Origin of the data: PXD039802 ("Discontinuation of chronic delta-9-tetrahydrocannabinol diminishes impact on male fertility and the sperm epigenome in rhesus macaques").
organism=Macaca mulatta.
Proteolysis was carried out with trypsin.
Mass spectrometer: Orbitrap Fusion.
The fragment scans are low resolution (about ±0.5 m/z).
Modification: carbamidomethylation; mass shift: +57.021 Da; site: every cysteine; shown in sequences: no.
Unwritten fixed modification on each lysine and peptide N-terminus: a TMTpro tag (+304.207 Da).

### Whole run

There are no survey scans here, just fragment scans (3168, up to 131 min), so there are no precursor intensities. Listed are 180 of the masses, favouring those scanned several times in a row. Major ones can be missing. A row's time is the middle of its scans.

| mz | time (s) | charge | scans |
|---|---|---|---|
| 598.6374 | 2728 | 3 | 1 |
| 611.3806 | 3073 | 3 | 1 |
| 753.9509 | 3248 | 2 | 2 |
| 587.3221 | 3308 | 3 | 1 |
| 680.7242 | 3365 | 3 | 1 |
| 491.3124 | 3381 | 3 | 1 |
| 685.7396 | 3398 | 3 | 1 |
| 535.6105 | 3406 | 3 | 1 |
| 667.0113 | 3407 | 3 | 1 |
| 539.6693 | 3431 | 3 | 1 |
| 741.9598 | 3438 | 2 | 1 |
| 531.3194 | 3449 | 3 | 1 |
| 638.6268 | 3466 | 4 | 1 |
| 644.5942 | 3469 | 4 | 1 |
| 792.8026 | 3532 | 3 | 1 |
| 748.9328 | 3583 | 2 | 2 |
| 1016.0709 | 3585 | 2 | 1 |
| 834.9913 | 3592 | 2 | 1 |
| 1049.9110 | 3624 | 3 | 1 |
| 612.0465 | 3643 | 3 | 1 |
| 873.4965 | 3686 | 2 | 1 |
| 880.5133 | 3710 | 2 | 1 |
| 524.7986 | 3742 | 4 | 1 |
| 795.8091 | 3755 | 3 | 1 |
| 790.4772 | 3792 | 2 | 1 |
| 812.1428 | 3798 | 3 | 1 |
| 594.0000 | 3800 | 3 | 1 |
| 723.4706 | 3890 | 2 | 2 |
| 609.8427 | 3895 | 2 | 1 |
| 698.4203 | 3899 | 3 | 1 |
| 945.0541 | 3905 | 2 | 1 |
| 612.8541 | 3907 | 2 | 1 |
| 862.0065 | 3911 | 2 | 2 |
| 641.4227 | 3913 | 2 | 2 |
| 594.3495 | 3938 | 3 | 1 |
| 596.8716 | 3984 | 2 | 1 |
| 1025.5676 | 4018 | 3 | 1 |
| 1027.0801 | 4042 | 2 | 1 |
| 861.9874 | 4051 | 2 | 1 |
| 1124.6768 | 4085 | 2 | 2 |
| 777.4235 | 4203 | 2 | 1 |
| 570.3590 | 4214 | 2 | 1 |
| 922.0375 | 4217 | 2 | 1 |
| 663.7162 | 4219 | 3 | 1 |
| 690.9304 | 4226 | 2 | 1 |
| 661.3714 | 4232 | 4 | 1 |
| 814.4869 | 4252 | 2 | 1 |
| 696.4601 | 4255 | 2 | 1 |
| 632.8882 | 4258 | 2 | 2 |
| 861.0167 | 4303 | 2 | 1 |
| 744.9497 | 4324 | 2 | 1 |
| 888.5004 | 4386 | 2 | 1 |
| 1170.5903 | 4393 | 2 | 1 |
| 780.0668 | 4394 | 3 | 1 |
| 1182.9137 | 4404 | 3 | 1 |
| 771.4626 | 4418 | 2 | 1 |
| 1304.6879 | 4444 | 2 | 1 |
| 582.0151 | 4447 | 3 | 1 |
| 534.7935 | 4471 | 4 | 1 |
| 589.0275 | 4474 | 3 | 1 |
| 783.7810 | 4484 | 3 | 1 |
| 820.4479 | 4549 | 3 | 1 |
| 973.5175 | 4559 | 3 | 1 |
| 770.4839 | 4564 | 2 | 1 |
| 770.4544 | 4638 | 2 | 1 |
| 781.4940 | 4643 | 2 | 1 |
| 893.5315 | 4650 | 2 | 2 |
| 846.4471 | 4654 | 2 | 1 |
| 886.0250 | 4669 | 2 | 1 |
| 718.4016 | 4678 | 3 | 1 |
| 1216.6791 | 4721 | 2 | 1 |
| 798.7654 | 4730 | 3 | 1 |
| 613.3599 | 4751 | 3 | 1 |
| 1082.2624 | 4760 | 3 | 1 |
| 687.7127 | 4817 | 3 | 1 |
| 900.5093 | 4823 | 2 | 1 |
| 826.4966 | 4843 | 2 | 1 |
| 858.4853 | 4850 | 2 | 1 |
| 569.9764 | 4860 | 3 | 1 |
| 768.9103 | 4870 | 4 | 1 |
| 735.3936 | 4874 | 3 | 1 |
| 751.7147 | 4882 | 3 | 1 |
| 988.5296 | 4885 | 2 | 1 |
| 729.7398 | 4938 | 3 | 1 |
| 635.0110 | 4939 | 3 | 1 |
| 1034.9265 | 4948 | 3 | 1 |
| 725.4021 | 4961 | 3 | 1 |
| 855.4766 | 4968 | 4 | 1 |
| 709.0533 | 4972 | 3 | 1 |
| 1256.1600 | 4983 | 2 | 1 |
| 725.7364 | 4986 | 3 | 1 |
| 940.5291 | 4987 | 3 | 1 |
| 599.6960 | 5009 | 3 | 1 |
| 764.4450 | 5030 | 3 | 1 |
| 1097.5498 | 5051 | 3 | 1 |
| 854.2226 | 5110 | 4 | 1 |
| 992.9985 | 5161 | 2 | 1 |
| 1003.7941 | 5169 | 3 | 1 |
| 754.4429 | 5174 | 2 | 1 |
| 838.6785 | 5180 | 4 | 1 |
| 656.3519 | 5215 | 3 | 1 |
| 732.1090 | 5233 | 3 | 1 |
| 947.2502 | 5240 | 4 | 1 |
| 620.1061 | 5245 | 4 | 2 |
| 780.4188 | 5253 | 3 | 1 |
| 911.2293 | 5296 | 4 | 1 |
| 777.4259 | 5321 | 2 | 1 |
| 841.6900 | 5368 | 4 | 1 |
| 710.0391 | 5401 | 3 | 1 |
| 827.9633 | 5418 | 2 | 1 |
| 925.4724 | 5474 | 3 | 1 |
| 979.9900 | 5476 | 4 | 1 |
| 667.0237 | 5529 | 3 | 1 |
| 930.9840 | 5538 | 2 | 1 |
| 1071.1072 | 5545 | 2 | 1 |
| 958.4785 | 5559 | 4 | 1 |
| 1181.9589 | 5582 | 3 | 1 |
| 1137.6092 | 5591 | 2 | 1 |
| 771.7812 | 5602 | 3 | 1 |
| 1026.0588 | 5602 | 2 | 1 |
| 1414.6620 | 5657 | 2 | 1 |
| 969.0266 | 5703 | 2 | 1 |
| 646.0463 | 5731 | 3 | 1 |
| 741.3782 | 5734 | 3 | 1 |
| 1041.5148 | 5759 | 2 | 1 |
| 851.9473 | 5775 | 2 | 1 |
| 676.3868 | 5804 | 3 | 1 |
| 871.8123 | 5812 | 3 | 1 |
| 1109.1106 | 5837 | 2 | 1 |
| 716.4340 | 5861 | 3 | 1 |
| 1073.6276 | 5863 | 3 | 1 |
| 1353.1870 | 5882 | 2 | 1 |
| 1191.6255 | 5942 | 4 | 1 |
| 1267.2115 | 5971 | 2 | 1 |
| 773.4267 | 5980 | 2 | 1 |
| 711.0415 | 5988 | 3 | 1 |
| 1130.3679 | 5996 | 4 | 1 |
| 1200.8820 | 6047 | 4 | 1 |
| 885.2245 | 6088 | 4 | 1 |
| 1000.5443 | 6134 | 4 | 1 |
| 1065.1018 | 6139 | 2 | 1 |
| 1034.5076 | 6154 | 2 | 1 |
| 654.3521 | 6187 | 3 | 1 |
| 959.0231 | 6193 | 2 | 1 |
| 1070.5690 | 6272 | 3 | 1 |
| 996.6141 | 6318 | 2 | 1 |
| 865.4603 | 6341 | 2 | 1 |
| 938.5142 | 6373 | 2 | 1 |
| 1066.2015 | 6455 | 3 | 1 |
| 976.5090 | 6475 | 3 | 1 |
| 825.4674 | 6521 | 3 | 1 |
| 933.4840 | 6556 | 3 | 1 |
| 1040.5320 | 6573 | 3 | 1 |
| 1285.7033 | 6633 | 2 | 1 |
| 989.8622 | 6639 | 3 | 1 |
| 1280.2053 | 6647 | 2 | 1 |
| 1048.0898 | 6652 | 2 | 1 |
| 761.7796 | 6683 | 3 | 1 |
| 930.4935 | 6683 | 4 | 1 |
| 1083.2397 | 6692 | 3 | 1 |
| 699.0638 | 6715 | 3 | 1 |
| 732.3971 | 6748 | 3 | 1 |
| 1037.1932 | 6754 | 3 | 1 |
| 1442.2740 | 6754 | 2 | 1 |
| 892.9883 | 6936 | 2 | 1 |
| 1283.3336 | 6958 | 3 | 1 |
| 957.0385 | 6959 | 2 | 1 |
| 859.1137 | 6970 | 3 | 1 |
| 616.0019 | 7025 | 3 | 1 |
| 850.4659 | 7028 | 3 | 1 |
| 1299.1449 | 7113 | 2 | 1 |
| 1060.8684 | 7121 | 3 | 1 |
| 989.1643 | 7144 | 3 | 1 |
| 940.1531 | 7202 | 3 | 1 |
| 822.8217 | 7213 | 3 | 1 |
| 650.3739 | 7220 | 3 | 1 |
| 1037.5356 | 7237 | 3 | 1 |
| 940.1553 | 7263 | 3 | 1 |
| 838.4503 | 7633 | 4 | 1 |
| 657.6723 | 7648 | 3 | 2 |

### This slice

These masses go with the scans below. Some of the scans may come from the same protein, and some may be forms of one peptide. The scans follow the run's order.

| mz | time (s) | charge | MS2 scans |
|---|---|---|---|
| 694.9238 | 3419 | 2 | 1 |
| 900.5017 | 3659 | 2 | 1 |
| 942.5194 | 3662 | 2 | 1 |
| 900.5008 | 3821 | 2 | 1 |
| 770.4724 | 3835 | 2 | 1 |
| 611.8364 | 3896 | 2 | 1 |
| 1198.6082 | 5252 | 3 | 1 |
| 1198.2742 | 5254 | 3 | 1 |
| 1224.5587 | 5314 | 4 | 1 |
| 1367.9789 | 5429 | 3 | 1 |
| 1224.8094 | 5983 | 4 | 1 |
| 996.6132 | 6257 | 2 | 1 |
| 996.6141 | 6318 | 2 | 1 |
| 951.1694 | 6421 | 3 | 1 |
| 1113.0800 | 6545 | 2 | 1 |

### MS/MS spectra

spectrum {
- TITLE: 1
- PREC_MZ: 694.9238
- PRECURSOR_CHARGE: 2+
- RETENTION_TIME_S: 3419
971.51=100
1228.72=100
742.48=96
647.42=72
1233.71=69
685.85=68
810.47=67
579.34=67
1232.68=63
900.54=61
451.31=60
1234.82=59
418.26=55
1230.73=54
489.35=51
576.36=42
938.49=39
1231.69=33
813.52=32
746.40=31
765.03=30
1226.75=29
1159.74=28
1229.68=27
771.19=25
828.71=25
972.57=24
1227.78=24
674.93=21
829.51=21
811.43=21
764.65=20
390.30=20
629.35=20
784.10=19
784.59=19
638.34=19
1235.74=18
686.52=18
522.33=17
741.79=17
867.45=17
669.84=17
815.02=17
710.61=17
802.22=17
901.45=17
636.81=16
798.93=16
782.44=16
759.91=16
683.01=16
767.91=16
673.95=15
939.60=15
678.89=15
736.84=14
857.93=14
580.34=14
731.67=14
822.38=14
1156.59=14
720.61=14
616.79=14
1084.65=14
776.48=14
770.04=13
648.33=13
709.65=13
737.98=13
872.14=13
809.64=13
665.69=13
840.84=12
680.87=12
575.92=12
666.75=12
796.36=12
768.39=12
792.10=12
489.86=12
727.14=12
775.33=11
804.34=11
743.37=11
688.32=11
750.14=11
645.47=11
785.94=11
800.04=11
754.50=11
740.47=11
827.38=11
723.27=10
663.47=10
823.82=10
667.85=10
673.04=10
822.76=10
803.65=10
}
Ranked matches:
* LASAYGAK, 99%
Peak labels: 390.30: a1, 418.26: b1, 451.31: y1, 489.35: b2, 522.33: y2, 576.36: b3, 579.34: y3, 580.34: y3+i, 629.35: b4-18, 647.42: b4, 648.33: b4+i, 685.85: prec-18^2, 742.48: y4, 743.37: y4+i, 810.47: b5, 811.43: b5+i, 813.52: y5, 867.45: b6, 900.54: y6, 901.45: y6+i, 938.49: b7, 939.60: b7+i, 971.51: y7, 972.57: y7+i

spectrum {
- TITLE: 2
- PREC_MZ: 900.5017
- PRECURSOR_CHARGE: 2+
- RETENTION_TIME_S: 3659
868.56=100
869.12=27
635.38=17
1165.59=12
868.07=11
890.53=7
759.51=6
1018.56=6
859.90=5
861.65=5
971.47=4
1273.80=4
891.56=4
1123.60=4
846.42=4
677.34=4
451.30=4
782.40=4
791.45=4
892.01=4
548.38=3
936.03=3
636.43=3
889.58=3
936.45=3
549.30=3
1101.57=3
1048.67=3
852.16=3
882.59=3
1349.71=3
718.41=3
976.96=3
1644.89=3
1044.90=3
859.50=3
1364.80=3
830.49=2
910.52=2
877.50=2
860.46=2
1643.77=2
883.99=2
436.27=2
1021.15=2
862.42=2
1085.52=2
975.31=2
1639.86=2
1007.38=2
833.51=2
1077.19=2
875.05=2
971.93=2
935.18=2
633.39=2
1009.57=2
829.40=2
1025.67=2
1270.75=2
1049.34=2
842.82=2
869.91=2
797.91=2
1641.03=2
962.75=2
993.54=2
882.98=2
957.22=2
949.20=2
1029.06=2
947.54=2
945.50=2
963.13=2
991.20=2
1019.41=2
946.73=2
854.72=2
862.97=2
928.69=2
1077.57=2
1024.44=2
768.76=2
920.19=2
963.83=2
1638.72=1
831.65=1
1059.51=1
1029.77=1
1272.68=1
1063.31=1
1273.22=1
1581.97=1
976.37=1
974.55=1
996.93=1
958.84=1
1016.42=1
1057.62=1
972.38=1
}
Ranked matches:
* MLQNVQM(+15.99)PSK, 99%
Peak labels: 436.27: b1, 451.30: y1, 549.30: b2, 635.38: y3, 636.43: y3+i, 677.34: b3, 782.40: y4, 791.45: b4, 890.53: b5, 910.52: y5, 1018.56: b6, 1019.41: b6+i, 1123.60: y7, 1165.59: b7, 1349.71: b9, 1364.80: y9

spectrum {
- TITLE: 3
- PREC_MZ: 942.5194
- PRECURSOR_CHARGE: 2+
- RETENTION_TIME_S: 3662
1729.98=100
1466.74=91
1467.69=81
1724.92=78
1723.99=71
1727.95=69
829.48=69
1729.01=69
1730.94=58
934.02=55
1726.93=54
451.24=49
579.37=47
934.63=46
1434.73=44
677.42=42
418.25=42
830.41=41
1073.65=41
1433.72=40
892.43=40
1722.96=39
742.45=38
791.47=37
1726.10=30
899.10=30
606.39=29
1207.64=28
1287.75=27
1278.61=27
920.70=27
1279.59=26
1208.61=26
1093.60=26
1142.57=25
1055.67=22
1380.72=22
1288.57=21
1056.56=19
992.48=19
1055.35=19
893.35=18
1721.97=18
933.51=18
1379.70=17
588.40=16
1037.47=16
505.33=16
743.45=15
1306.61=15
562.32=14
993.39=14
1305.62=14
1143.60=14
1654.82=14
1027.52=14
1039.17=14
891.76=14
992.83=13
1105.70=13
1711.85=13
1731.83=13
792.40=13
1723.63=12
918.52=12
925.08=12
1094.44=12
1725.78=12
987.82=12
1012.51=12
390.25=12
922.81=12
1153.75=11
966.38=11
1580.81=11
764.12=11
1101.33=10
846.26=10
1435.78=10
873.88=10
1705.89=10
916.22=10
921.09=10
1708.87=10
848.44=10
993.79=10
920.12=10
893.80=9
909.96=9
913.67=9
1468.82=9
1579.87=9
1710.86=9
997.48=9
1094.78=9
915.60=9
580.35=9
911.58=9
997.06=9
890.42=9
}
Ranked matches:
* LSTANTYSYQK, 99%
Peak labels: 390.25: a1, 418.25: b1, 451.24: y1, 505.33: b2, 562.32: y2-17, 579.37: y2, 580.35: y2+i, 588.40: b3-18, 606.39: b3, 677.42: b4, 742.45: y3, 743.45: y3+i, 791.47: b5, 792.40: b5+i, 829.48: y4, 830.41: y4+i, 892.43: b6, 893.35: b6+i, 933.51: prec-18^2, 992.48: y5, 1037.47: b7-18, 1055.67: b7, 1093.60: y6, 1094.44: y6+i, 1142.57: b8, 1143.60: b8+i, 1207.64: y7, 1208.61: y7+i, 1278.61: y8, 1279.59: y8+i, 1287.75: b9-18, 1288.57: b9-18+i, 1305.62: b9, 1379.70: y9, 1433.72: b10, 1434.73: b10+i, 1466.74: y10, 1467.69: y10+i

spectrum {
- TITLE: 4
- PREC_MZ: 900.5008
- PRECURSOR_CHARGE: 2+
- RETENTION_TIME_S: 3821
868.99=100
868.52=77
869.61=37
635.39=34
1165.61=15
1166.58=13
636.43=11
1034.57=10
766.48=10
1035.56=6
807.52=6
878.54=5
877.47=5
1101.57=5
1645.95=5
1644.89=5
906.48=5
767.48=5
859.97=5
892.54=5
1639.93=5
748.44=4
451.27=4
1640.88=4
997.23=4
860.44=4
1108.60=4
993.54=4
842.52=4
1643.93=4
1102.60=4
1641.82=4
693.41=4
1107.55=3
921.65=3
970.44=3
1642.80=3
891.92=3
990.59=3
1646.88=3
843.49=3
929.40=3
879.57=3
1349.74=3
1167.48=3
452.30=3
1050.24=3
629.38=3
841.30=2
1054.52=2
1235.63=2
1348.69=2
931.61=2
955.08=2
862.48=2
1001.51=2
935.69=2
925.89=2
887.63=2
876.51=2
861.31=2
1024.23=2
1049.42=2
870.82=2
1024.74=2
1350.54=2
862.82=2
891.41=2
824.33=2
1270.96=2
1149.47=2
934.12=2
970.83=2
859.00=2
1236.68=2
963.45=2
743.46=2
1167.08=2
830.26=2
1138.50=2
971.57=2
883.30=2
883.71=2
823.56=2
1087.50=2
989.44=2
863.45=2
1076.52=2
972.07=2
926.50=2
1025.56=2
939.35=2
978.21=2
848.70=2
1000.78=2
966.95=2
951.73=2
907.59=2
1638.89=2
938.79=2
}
Same precursor as scan 2, but 3 min later. A modification may sit on another residue here, which would move the fragments between the two sites. The peaks in common include that scan's b7, b9, y1 and y3.
Ranked matches:
* M(+15.99)LQNVQMPSK, 99%
Peak labels: 451.27: y1, 452.30: b1, 635.39: y3, 636.43: y3+i, 693.41: b3, 748.44: y4-18, 766.48: y4, 767.48: y4+i, 807.52: b4, 877.47: y5-17, 878.54: a5, 906.48: b5, 907.59: b5+i, 993.54: y6, 1034.57: b6, 1035.56: b6+i, 1107.55: y7, 1165.61: b7, 1166.58: b7+i, 1235.63: y8, 1236.68: y8+i, 1348.69: y9, 1349.74: b9, 1350.54: b9+i

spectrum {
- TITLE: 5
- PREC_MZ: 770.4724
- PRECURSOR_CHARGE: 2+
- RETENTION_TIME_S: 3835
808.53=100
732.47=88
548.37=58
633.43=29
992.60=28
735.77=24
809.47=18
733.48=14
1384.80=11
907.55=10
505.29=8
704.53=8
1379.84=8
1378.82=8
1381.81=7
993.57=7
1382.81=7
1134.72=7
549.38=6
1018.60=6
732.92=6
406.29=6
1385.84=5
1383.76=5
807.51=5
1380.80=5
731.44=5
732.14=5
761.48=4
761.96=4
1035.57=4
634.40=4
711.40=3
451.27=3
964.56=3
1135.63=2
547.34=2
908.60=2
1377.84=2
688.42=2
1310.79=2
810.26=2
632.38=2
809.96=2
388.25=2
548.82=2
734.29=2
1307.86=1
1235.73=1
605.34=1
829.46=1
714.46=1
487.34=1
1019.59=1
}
Ranked matches:
* TVQVPYPK, 99%
Peak labels: 406.29: b1, 451.27: y1, 487.34: b2-18, 505.29: b2, 548.37: y2, 633.43: b3, 634.40: b3+i, 704.53: a4, 711.40: y3, 714.46: b4-18, 732.47: b4, 761.48: prec-18^2, 808.53: y4, 809.47: y4+i, 907.55: y5, 908.60: y5+i, 964.56: a6, 992.60: b6, 993.57: b6+i, 1018.60: y6-17, 1019.59: y6-17+i, 1035.57: y6, 1134.72: y7, 1135.63: y7+i

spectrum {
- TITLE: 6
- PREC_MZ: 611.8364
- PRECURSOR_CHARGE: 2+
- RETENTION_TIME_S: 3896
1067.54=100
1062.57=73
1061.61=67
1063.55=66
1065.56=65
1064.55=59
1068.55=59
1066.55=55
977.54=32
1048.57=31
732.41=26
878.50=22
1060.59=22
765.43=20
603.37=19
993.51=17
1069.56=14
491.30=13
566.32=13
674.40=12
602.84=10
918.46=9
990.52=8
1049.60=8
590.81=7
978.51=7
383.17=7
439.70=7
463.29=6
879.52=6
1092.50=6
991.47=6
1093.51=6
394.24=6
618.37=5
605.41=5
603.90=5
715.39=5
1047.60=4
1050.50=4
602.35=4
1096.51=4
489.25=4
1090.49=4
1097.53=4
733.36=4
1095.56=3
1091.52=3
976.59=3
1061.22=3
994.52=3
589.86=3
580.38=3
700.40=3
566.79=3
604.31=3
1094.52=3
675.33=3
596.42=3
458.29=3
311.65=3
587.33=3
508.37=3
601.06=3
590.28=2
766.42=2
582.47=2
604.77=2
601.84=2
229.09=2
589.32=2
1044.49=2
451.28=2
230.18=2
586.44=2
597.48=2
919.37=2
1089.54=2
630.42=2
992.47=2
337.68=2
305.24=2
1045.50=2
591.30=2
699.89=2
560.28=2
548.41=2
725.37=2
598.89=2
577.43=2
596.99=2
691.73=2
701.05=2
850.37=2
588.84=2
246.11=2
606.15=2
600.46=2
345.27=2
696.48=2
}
Ranked matches:
* WNCLVAR, 90%
Peak labels: 345.27: y3, 458.29: y4, 463.29: a1, 491.30: b1, 587.33: b2-18, 602.84: prec-18^2, 605.41: b2, 618.37: y5, 715.39: y6-17, 732.41: y6, 733.36: y6+i, 765.43: b3, 766.42: b3+i, 878.50: b4, 879.52: b4+i, 977.54: b5, 978.51: b5+i, 1048.57: b6, 1049.60: b6+i

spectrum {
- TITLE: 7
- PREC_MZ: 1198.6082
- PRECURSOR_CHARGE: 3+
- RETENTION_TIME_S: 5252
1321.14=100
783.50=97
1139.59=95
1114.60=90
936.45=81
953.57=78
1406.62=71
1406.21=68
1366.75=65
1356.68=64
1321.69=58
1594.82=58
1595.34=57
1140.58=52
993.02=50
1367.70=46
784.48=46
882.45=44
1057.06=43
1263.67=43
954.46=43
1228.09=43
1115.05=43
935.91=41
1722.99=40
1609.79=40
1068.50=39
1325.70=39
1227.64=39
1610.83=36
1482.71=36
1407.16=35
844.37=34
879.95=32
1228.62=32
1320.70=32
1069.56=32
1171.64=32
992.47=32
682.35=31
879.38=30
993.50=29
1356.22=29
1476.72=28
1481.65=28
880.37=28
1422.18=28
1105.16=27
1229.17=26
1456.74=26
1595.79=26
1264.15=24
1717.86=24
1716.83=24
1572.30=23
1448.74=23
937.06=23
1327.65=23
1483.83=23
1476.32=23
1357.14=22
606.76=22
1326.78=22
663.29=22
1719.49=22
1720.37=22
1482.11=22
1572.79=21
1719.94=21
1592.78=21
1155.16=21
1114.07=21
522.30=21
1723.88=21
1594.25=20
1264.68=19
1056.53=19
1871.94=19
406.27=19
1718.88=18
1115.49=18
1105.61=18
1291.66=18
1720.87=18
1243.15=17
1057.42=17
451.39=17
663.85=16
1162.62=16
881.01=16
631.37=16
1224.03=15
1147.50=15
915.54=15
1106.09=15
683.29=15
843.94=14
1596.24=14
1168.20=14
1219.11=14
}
Ranked matches:
* TPGAVNACHISCNALLQ(+0.98)DNIADAVTCAK, 45%
* TPGAVNACHISCNALLQDN(+0.98)IADAVTCAK, 35%
* TPGAVNACHISCN(+0.98)ALLQDNIADAVTCAK, 10%
These differ only in where the modification sits.
Peak labels for the leading candidate: 406.27: b1, 451.39: y1, 522.30: y2, 606.76: b9^2, 631.37: b4, 663.29: b10^2, 682.35: y3, 683.29: y3+i, 783.50: y4, 784.48: y4+i, 843.94: b13^2, 879.38: b14^2, 882.45: y5, 915.54: b7, 936.45: b15^2, 953.57: y6, 954.46: y6+i, 992.47: b16^2, 1057.06: b17^2, 1068.50: y7, 1069.56: y7+i, 1105.61: b18-18^2, 1114.60: b18^2, 1139.59: y8, 1140.58: y8+i, 1162.62: b19-18^2, 1171.64: b19^2, 1219.11: b20-18^2, 1228.09: b20^2, 1263.67: b21^2, 1321.14: b22^2, 1325.70: b10, 1326.78: b10+i, 1356.68: b23^2, 1366.75: y10, 1367.70: y10+i, 1406.62: b24^2, 1456.74: b25^2, 1481.65: y11, 1482.71: y24^2, 1572.30: b27^2, 1572.79: b12, 1592.78: y12-18, 1594.82: y27^2, 1610.83: y12, 1723.88: y13

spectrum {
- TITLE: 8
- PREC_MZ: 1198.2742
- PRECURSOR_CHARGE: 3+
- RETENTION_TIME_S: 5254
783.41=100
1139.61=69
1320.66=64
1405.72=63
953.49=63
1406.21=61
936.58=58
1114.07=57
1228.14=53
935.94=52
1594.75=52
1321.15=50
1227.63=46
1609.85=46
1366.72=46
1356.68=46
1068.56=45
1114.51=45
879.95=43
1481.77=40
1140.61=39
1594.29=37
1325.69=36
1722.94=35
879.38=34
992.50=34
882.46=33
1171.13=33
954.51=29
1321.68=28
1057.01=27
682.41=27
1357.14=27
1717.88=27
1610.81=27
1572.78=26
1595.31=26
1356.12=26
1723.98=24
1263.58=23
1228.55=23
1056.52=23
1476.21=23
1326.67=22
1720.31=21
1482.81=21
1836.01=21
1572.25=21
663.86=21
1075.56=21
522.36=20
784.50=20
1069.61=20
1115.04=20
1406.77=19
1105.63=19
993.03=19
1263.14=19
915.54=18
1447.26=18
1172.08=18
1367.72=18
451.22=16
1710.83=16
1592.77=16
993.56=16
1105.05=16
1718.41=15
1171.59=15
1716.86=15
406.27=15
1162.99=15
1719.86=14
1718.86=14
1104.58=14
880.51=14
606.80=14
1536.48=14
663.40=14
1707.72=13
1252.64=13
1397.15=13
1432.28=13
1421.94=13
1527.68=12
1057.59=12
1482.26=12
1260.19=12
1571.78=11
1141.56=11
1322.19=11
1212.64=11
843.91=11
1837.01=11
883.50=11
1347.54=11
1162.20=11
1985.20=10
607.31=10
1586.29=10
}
Ranked matches:
* TPGAVNACHISCNALLQDNIADAVTCAK, 99%
Peak labels: 406.27: b1, 451.22: y1, 522.36: y2, 606.80: b9^2, 663.40: b10^2, 682.41: y3, 783.41: y4, 784.50: y4+i, 843.91: b13^2, 879.38: b14^2, 882.46: y5, 883.50: y5+i, 915.54: b7, 935.94: b15^2, 953.49: y6, 954.51: y6+i, 992.50: b16^2, 1057.01: b17^2, 1068.56: y7, 1069.61: y7+i, 1075.56: b8, 1105.05: b18-18^2, 1114.07: b18^2, 1139.61: y8, 1140.61: y8+i, 1162.20: b19-18^2, 1171.13: b19^2, 1212.64: b9, 1227.63: b20^2, 1252.64: y9, 1263.58: b21^2, 1320.66: b22^2, 1325.69: b10, 1326.67: b10+i, 1356.12: b23^2, 1366.72: y10, 1367.72: y10+i, 1405.72: b24^2, 1432.28: y23^2, 1447.26: b25-18^2, 1481.77: y11, 1536.48: b26^2, 1572.25: b27^2, 1572.78: b12, 1592.77: y12-17, 1594.75: y27^2, 1609.85: y12, 1610.81: y12+i, 1722.94: y13, 1723.98: y13+i, 1836.01: y14, 1837.01: y14+i

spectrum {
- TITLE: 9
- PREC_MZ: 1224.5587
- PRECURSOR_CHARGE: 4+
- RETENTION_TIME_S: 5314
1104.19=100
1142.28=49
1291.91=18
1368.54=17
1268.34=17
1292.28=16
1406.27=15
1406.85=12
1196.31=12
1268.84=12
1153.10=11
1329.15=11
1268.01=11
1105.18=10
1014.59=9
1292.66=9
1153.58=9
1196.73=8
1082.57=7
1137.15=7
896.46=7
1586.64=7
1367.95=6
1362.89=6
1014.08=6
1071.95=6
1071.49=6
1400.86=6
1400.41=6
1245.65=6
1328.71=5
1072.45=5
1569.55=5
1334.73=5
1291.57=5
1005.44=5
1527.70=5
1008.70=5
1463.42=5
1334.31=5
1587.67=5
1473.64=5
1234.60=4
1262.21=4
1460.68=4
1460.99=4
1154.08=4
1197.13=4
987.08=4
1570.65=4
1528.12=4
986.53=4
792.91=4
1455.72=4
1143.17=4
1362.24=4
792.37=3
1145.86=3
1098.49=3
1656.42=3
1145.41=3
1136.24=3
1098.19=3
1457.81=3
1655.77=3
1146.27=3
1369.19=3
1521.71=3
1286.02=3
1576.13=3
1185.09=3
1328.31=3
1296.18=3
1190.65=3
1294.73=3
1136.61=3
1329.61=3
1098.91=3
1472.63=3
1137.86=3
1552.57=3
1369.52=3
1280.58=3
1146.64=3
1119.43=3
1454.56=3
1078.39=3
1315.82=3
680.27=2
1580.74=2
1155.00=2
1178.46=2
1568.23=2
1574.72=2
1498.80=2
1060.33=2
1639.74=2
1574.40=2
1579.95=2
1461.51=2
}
Ranked matches:
* WESNYNTQATNYNPGDQSTDYGIFQINSHYWCNNGK, 90%
Peak labels: 896.46: y5, 1082.57: y6, 1098.49: b6, 1153.10: y16^2, 1245.65: y7, 1368.54: y20^2 or b21-18^2, 1406.27: b22^2

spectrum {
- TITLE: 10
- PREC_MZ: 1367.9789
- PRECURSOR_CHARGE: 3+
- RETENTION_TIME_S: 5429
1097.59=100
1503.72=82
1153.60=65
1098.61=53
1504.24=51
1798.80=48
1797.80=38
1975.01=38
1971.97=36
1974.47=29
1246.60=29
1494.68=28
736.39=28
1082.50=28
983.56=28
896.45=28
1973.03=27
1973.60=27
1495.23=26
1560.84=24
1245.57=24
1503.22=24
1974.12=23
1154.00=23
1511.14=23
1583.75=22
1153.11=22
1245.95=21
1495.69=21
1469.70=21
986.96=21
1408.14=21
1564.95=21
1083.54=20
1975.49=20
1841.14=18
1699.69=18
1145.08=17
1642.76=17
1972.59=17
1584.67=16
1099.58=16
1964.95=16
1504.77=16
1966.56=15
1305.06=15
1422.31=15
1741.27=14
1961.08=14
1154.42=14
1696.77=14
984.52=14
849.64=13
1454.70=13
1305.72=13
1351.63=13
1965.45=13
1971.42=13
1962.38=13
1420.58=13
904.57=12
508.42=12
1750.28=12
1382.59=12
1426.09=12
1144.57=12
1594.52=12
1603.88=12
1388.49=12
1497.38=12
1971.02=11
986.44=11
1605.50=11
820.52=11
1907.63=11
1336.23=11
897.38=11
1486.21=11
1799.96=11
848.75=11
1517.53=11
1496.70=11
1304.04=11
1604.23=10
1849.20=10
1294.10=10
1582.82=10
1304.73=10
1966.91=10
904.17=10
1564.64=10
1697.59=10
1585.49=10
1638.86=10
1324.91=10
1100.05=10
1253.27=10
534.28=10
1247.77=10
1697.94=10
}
Against scan 9, the neutral mass is about 793.29 Da lighter. Shared peaks include that scan's y5, y6, y7 and y16^2.
Ranked matches:
* TQATNYNPGDQSTDYGIFQINSHYWCNNGK, 99%
Peak labels: 508.42: y2, 534.28: b2, 736.39: y4, 820.52: b5, 896.45: y5, 897.38: y5+i, 983.56: b6, 984.52: b6+i, 986.44: y13^2, 1082.50: y6, 1083.54: y6+i, 1097.59: b7, 1098.61: b7+i, 1153.11: y16^2, 1245.57: y7, 1305.06: y19^2, 1351.63: b22-18^2, 1382.59: y8, 1426.09: y21^2, 1454.70: y22^2, 1469.70: y9, 1494.68: b11, 1503.22: y23^2, 1583.75: y10, 1584.67: y10+i, 1603.88: b25^2, 1696.77: y11, 1697.59: y11+i, 1797.80: b14 or b28^2, 1971.97: y13

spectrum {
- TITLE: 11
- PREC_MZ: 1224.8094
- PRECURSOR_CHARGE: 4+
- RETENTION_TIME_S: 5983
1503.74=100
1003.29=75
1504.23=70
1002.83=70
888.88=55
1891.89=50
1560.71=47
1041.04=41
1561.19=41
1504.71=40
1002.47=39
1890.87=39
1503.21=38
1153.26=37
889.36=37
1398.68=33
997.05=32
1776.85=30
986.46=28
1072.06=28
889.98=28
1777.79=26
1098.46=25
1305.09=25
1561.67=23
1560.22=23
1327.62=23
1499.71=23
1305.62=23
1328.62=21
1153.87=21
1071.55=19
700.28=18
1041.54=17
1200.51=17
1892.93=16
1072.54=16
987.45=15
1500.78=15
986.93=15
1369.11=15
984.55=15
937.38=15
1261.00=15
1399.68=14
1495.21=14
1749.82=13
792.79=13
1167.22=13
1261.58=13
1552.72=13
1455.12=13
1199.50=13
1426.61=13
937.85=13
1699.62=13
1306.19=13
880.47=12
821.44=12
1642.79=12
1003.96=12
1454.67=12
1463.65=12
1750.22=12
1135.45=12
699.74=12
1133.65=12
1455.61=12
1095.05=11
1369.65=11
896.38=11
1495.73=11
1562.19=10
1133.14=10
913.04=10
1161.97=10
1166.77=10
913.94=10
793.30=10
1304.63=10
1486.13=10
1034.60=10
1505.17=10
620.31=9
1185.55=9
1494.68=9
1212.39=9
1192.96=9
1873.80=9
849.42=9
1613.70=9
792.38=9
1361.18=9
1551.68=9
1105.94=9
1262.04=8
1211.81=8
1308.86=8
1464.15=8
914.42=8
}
Ranked matches:
* WESNYNTQATNYNPGDQSTDYGIFQINSHYWCNN(+0.98)GK, 60%
* WESNYNTQATNYNPGDQSTDYGIFQINSHYWCN(+0.98)NGK, 15%
* WESNYNTQATNYNPGDQSTDYGIFQIN(+0.98)SHYWCNNGK, 15%
These differ only in where the modification sits.
Peak labels for the leading candidate: 620.31: b2, 821.44: b4, 880.47: y5-17, 984.55: b5, 1002.83: y23^3, 1041.04: y24^3, 1098.46: b6, 1199.50: b7, 1261.58: y18^2, 1305.09: y19^2 or y31^3, 1327.62: b8, 1328.62: b8+i, 1398.68: b9, 1399.68: b9+i, 1426.61: y21^2 or y34^3, 1455.12: y22^2, 1499.71: b10, 1500.78: b10+i, 1503.74: y23^2, 1560.71: y24^2, 1613.70: b11, 1699.62: y26^2, 1749.82: y27^2, 1776.85: b12, 1777.79: b12+i, 1873.80: b13-17, 1890.87: b13

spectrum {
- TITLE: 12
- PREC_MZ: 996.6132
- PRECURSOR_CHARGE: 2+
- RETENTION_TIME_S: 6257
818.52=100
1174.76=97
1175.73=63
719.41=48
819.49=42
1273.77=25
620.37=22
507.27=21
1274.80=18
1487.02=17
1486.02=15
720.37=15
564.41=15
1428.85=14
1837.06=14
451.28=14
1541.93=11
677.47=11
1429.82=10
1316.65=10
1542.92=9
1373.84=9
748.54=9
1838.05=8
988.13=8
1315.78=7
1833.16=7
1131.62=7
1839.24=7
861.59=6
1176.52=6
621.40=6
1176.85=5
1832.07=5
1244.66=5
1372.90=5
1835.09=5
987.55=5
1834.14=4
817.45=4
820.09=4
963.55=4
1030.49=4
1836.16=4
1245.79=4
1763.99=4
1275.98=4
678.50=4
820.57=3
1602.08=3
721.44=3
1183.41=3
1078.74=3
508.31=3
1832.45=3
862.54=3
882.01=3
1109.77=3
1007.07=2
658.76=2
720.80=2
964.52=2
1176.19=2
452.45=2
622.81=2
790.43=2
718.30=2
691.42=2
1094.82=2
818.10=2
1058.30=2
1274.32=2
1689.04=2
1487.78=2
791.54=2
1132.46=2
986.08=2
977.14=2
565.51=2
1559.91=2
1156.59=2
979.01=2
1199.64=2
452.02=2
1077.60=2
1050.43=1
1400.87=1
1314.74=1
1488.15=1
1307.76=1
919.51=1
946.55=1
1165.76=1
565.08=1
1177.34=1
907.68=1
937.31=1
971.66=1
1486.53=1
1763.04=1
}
Ranked matches:
* SDLVVPSELALLK, 99%
Peak labels: 451.28: y1, 507.27: b2, 508.31: b2+i, 564.41: y2, 620.37: b3, 621.40: b3+i, 677.47: y3, 678.50: y3+i, 691.42: a4, 719.41: b4, 720.37: b4+i, 748.54: y4, 790.43: a5, 818.52: b5, 819.49: b5+i, 861.59: y5, 862.54: y5+i, 1131.62: b8, 1132.46: b8+i, 1174.76: y8, 1175.73: y8+i, 1244.66: b9, 1245.79: b9+i, 1273.77: y9, 1315.78: b10, 1372.90: y10, 1428.85: b11, 1429.82: b11+i, 1486.02: y11, 1541.93: b12, 1542.92: b12+i

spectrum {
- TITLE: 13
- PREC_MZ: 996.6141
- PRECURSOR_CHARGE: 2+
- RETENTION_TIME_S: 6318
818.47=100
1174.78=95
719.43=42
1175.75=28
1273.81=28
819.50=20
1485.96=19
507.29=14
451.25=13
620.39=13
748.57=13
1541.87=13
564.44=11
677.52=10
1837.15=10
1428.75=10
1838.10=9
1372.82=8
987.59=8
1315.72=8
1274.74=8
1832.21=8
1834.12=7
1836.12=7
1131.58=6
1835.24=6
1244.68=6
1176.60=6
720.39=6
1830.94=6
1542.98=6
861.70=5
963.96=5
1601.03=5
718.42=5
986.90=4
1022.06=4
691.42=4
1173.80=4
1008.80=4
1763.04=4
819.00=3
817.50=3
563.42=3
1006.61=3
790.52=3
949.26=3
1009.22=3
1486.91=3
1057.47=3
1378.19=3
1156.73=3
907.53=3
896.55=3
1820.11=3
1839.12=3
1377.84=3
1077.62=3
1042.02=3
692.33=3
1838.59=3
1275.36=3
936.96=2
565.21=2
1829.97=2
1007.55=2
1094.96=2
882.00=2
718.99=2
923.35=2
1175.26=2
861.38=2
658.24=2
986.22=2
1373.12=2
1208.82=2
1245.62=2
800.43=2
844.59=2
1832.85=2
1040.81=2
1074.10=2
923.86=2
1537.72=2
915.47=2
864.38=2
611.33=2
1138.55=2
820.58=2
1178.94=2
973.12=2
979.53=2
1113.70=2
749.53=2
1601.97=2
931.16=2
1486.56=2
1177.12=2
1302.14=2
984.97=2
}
The same precursor as scan 12. Shared peaks include scan 12's y2, y3, y4, y5, y8, y9, y10 and y11.
Ranked matches:
* SDLVVPSELALLK, 99%
Peak labels: 451.25: y1, 507.29: b2, 564.44: y2, 620.39: b3, 677.52: y3, 691.42: a4, 719.43: b4, 720.39: b4+i, 748.57: y4, 749.53: y4+i, 790.52: a5, 818.47: b5, 861.70: y5, 987.59: prec-18^2, 1077.62: y7, 1131.58: b8, 1156.73: y8-18, 1174.78: y8, 1244.68: b9, 1245.62: b9+i, 1273.81: y9, 1274.74: y9+i, 1315.72: b10, 1372.82: y10, 1428.75: b11, 1485.96: y11, 1541.87: b12, 1542.98: b12+i, 1601.03: y12, 1601.97: y12+i

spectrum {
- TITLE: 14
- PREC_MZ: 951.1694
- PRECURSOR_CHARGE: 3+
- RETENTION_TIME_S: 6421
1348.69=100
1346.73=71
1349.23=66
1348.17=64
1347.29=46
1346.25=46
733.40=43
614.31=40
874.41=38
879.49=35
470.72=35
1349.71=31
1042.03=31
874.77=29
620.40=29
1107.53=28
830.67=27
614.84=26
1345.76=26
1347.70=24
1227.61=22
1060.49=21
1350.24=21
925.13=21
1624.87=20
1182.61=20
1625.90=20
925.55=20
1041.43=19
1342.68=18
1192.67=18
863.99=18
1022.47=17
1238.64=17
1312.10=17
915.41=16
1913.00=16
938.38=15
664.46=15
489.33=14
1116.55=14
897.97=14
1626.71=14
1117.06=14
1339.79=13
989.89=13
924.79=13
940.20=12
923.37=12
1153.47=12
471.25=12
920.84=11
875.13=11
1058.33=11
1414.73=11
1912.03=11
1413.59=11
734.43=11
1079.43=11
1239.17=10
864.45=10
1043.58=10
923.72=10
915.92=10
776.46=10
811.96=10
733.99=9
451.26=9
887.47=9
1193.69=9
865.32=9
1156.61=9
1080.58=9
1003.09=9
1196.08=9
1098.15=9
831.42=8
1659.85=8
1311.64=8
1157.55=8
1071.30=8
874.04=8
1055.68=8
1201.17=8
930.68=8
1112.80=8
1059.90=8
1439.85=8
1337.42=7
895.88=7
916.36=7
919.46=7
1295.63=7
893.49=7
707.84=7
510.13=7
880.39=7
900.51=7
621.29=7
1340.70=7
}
Ranked matches:
* ALMLCEGLFVADATDFEGRK, 99%
Peak labels: 451.26: y1, 470.72: y5^2, 489.33: b2, 614.31: y8^2, 620.40: b3, 621.29: b3+i, 664.46: y3, 707.84: y10^2, 733.40: b4, 776.46: y4-17, 830.67: y12^2, 887.47: y13^2, 893.49: b5, 915.41: y14^2, 1022.47: b6, 1055.68: y6, 1060.49: y16^2, 1079.43: b7, 1080.58: b7+i, 1116.55: y17^2, 1156.61: y7, 1157.55: y7+i, 1192.67: b8, 1193.69: b8+i, 1201.17: b19^2, 1227.61: y8, 1238.64: y19^2, 1339.79: b9, 1340.70: b9+i, 1342.68: y9, 1413.59: y10, 1414.73: y10+i, 1624.87: b12, 1625.90: b12+i, 1659.85: y12, 1912.03: b15

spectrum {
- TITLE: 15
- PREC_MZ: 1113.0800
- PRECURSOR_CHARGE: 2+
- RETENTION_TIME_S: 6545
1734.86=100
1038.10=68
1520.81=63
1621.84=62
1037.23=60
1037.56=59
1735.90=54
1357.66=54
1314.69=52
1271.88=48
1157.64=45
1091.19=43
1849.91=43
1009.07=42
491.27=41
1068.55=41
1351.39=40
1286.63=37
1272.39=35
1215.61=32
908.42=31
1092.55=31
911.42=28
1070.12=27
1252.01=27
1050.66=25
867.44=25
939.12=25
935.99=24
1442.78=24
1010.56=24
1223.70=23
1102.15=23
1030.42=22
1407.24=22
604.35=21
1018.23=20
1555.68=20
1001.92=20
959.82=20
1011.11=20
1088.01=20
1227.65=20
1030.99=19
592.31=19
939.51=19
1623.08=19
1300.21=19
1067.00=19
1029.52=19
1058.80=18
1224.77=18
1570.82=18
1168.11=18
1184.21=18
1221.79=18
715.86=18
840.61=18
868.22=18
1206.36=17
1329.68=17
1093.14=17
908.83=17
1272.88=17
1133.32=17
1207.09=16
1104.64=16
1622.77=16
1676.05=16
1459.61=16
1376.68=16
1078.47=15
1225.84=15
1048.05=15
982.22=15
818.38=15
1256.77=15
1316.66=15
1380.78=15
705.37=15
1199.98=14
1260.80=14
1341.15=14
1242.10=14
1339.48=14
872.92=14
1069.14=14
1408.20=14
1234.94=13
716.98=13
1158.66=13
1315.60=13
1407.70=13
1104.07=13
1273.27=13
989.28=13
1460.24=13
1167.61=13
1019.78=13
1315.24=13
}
Ranked matches:
* ADLTYAEFVQQYAFVR, 99%
Peak labels: 491.27: b2, 604.35: b3, 705.37: b4, 911.42: y7, 939.51: b6, 1010.56: y8, 1068.55: b7, 1104.07: prec-18^2, 1157.64: y9, 1158.66: y9+i, 1215.61: b8, 1286.63: y10, 1314.69: b9, 1357.66: y11, 1442.78: b10, 1520.81: y12, 1570.82: b11, 1621.84: y13, 1622.77: y13+i, 1734.86: y14, 1735.90: y14+i, 1849.91: y15

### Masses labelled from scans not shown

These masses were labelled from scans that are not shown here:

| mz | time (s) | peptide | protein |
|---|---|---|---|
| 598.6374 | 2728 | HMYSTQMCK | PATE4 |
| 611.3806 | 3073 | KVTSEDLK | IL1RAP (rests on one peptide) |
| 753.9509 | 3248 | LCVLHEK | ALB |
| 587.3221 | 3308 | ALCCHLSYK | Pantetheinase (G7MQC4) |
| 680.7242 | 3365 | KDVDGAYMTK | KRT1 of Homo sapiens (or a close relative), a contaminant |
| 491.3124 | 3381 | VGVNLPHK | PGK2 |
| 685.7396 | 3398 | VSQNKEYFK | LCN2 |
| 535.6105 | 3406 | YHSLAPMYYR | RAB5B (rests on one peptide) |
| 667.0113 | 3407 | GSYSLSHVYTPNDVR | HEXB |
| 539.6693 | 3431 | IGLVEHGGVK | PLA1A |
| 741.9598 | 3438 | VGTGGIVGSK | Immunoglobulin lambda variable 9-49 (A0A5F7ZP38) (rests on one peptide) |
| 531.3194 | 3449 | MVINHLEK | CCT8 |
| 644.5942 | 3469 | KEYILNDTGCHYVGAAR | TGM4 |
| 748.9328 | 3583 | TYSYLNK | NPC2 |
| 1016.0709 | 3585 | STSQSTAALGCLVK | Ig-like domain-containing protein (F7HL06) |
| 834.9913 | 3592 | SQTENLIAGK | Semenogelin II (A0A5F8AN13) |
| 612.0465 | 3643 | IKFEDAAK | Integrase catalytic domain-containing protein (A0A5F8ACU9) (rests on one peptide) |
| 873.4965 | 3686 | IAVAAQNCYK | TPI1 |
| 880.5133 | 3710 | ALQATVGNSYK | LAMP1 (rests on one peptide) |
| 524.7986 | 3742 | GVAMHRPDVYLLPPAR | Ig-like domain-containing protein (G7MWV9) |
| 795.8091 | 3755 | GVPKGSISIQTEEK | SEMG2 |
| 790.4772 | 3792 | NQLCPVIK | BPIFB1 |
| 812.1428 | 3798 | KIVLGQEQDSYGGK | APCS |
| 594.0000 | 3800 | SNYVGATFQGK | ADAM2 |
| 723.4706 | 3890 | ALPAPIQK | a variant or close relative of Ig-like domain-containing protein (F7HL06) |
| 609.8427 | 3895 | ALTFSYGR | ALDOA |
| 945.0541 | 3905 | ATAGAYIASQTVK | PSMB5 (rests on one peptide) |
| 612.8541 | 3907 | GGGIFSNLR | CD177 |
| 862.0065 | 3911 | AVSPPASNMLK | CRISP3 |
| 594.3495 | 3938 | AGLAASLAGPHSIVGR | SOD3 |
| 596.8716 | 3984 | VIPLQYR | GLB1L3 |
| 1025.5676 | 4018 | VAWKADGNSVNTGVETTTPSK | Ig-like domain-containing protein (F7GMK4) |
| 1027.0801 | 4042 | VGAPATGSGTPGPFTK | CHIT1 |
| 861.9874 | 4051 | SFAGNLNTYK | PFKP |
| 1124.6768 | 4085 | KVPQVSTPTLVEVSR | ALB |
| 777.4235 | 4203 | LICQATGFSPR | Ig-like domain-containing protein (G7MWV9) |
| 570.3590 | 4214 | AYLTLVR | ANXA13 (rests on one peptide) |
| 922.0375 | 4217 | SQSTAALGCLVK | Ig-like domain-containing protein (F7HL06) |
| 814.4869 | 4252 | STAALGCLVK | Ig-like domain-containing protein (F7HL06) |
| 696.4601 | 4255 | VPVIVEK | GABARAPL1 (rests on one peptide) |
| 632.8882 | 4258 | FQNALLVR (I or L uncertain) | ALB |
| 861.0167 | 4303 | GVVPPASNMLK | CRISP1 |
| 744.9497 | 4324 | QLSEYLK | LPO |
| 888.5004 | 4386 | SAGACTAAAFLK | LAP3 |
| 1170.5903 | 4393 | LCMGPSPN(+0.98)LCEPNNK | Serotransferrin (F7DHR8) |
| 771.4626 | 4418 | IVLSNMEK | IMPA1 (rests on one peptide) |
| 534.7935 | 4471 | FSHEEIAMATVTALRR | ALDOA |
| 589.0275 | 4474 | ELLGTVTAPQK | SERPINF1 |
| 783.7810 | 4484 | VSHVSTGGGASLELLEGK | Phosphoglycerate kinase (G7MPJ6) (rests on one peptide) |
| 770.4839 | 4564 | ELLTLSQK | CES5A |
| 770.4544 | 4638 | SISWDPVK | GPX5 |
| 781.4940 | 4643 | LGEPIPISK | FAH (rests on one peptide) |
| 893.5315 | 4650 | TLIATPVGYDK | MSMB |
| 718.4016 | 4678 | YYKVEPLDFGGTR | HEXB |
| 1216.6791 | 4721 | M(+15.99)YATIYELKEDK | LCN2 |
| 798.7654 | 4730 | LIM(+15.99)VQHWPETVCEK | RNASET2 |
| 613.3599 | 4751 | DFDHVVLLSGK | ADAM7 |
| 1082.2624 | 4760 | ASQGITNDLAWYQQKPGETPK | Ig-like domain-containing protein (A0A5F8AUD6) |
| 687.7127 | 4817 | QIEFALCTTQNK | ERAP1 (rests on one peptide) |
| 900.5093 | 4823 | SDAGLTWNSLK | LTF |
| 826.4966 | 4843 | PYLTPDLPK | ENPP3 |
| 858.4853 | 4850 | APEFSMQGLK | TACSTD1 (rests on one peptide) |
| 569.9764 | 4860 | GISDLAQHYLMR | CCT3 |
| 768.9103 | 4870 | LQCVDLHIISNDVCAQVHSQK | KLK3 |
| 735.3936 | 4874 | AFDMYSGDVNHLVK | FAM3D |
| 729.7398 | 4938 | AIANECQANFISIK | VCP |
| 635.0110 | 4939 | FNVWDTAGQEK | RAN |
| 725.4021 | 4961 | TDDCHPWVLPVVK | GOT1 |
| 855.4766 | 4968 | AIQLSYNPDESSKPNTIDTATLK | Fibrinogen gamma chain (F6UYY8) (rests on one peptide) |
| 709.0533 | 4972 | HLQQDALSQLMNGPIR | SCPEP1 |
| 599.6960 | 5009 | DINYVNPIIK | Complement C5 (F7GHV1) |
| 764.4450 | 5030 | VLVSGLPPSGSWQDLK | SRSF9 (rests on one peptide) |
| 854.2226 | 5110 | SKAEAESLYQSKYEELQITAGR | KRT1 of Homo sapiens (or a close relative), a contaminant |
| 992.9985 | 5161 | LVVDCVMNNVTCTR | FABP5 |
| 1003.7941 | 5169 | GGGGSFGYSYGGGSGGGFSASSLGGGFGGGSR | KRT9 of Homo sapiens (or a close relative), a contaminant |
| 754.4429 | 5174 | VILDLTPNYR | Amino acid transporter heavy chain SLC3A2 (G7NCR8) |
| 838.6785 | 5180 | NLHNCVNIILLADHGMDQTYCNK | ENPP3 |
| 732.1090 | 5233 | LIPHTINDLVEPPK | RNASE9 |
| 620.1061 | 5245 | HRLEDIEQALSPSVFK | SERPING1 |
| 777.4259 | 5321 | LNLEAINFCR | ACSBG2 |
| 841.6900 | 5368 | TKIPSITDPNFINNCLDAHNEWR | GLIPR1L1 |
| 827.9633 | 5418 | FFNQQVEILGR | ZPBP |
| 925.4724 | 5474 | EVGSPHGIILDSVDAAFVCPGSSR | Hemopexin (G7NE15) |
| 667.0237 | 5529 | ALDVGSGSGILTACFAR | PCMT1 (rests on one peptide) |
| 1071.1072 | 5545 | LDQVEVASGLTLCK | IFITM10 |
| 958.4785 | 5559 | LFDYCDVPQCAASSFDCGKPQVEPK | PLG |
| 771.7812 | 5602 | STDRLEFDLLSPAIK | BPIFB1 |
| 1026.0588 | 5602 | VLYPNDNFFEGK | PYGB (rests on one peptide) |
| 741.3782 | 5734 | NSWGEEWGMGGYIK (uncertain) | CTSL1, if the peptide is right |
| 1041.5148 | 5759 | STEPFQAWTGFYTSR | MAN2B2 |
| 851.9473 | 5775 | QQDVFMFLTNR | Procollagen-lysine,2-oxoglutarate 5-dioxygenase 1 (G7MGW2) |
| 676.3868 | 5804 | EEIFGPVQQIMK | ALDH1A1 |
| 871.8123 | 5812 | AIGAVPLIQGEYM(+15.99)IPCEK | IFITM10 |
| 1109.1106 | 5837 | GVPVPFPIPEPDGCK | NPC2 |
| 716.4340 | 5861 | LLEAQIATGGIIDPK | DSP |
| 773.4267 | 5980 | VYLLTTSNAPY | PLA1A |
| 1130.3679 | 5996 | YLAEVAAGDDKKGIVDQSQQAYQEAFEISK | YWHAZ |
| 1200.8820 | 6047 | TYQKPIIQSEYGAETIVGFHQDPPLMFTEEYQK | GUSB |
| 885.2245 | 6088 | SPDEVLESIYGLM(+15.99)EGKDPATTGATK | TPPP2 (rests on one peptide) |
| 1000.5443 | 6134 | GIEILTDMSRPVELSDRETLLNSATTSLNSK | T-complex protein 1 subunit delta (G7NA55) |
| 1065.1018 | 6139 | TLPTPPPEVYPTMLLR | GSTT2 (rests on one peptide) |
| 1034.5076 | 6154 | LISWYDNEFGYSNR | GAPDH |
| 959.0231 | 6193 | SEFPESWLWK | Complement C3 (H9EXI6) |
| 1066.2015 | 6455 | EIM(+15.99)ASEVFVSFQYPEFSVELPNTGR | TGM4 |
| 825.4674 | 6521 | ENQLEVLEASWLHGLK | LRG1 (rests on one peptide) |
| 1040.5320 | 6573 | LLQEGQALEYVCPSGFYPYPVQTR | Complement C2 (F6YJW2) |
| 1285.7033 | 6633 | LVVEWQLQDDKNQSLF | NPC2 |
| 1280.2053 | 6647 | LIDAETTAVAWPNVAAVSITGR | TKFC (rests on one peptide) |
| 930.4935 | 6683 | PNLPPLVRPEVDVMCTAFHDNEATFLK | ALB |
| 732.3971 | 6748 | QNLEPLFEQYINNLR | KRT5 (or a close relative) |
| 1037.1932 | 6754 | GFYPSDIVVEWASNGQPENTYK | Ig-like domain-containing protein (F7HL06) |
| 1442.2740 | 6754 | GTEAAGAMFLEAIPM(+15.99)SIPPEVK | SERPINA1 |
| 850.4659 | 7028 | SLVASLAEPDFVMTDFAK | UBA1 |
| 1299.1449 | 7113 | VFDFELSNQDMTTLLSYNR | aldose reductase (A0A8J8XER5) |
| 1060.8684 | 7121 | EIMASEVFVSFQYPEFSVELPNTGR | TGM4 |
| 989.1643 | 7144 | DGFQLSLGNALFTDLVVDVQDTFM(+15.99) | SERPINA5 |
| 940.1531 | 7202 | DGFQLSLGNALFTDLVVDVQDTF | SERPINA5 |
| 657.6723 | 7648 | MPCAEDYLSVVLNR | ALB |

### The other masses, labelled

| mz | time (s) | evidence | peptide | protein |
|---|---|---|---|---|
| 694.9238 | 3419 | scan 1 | LASAYGAK | LGALS3BP |
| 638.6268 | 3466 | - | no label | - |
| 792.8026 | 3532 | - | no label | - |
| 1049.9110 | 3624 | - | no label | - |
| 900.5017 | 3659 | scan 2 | MLQNVQM(+15.99)PSK | DPP4 |
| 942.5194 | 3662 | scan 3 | LSTANTYSYQK | JMJD8 |
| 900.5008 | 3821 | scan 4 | M(+15.99)LQNVQMPSK | DPP4 |
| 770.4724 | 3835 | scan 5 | TVQVPYPK | DPP4 |
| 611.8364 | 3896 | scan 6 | WNCLVAR | DPP4 |
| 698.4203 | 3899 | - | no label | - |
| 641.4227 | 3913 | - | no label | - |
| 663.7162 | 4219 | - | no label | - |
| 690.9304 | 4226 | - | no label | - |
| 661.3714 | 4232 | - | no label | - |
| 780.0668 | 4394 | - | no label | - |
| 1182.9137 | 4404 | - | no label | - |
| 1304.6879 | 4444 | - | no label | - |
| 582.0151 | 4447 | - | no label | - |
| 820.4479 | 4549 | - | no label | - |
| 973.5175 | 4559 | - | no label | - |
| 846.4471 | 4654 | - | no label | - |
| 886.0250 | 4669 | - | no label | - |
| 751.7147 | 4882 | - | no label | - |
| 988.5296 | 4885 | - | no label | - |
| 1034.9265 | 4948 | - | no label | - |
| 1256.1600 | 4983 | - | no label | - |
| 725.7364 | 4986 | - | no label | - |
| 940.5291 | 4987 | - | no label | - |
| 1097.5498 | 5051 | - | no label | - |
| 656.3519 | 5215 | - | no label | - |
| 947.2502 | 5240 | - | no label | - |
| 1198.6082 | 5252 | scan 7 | TPGAVNACHISCNALLQ(+0.98)DNIADAVTCAK (site uncertain) | LYZ |
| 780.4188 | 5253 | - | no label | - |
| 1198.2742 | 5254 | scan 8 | TPGAVNACHISCNALLQDNIADAVTCAK | LYZ |
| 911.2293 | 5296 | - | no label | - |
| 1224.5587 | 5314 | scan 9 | WESNYNTQATNYNPGDQSTDYGIFQINSHYWCNNGK | LYZ |
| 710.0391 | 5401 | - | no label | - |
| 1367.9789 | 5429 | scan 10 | TQATNYNPGDQSTDYGIFQINSHYWCNNGK | LYZ |
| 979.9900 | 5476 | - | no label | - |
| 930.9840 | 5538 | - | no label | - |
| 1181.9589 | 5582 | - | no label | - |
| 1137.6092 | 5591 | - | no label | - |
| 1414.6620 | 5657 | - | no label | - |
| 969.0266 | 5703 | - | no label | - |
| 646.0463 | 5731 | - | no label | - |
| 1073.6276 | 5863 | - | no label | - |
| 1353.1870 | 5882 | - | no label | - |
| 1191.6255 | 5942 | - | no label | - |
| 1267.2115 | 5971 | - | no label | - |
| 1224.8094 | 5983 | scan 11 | WESNYNTQATNYNPGDQSTDYGIFQINSHYWCNN(+0.98)GK (site uncertain) | LYZ |
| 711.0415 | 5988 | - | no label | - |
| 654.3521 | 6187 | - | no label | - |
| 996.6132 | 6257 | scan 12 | SDLVVPSELALLK | LGALS3BP |
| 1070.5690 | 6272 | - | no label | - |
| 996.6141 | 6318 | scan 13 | SDLVVPSELALLK | LGALS3BP |
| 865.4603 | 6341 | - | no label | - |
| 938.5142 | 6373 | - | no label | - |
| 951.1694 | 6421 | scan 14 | ALMLCEGLFVADATDFEGRK | LGALS3BP |
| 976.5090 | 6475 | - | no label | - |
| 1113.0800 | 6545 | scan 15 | ADLTYAEFVQQYAFVR | JMJD8 |
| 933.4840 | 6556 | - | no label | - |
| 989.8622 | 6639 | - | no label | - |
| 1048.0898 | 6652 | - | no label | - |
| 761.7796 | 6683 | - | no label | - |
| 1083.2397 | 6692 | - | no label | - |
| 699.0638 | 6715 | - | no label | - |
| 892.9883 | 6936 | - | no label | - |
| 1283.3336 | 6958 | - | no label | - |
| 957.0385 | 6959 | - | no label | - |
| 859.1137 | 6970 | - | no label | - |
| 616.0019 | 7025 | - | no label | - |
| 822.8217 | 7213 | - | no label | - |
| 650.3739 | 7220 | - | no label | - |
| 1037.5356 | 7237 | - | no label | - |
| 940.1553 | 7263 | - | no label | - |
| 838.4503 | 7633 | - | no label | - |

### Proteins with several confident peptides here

- Scans 1, 12, 13 and 14: 3 peptides of Galectin-3-binding protein (LGALS3BP, A0A5F8ARF6). These scans cover residues 257-264, 338-350 and 548-567 of its 611 residues.
- Scans 2, 4, 5 and 6: 3 peptides of Dipeptidyl peptidase 4 (DPP4, F6VRB0). These scans cover residues 251-258, 337-343 and 503-512 of its 766 residues.
- Scans 3 and 15: 2 peptides of JmjC domain-containing protein 8 (JMJD8, F6VA76). These scans cover residues 70-85 and 118-128 of its 285 residues.
- Scans 7, 8, 9, 10 and 11: 3 peptides of Lysozyme C (LYZ, P30201). These scans cover residues 52-115 of its 148 residues.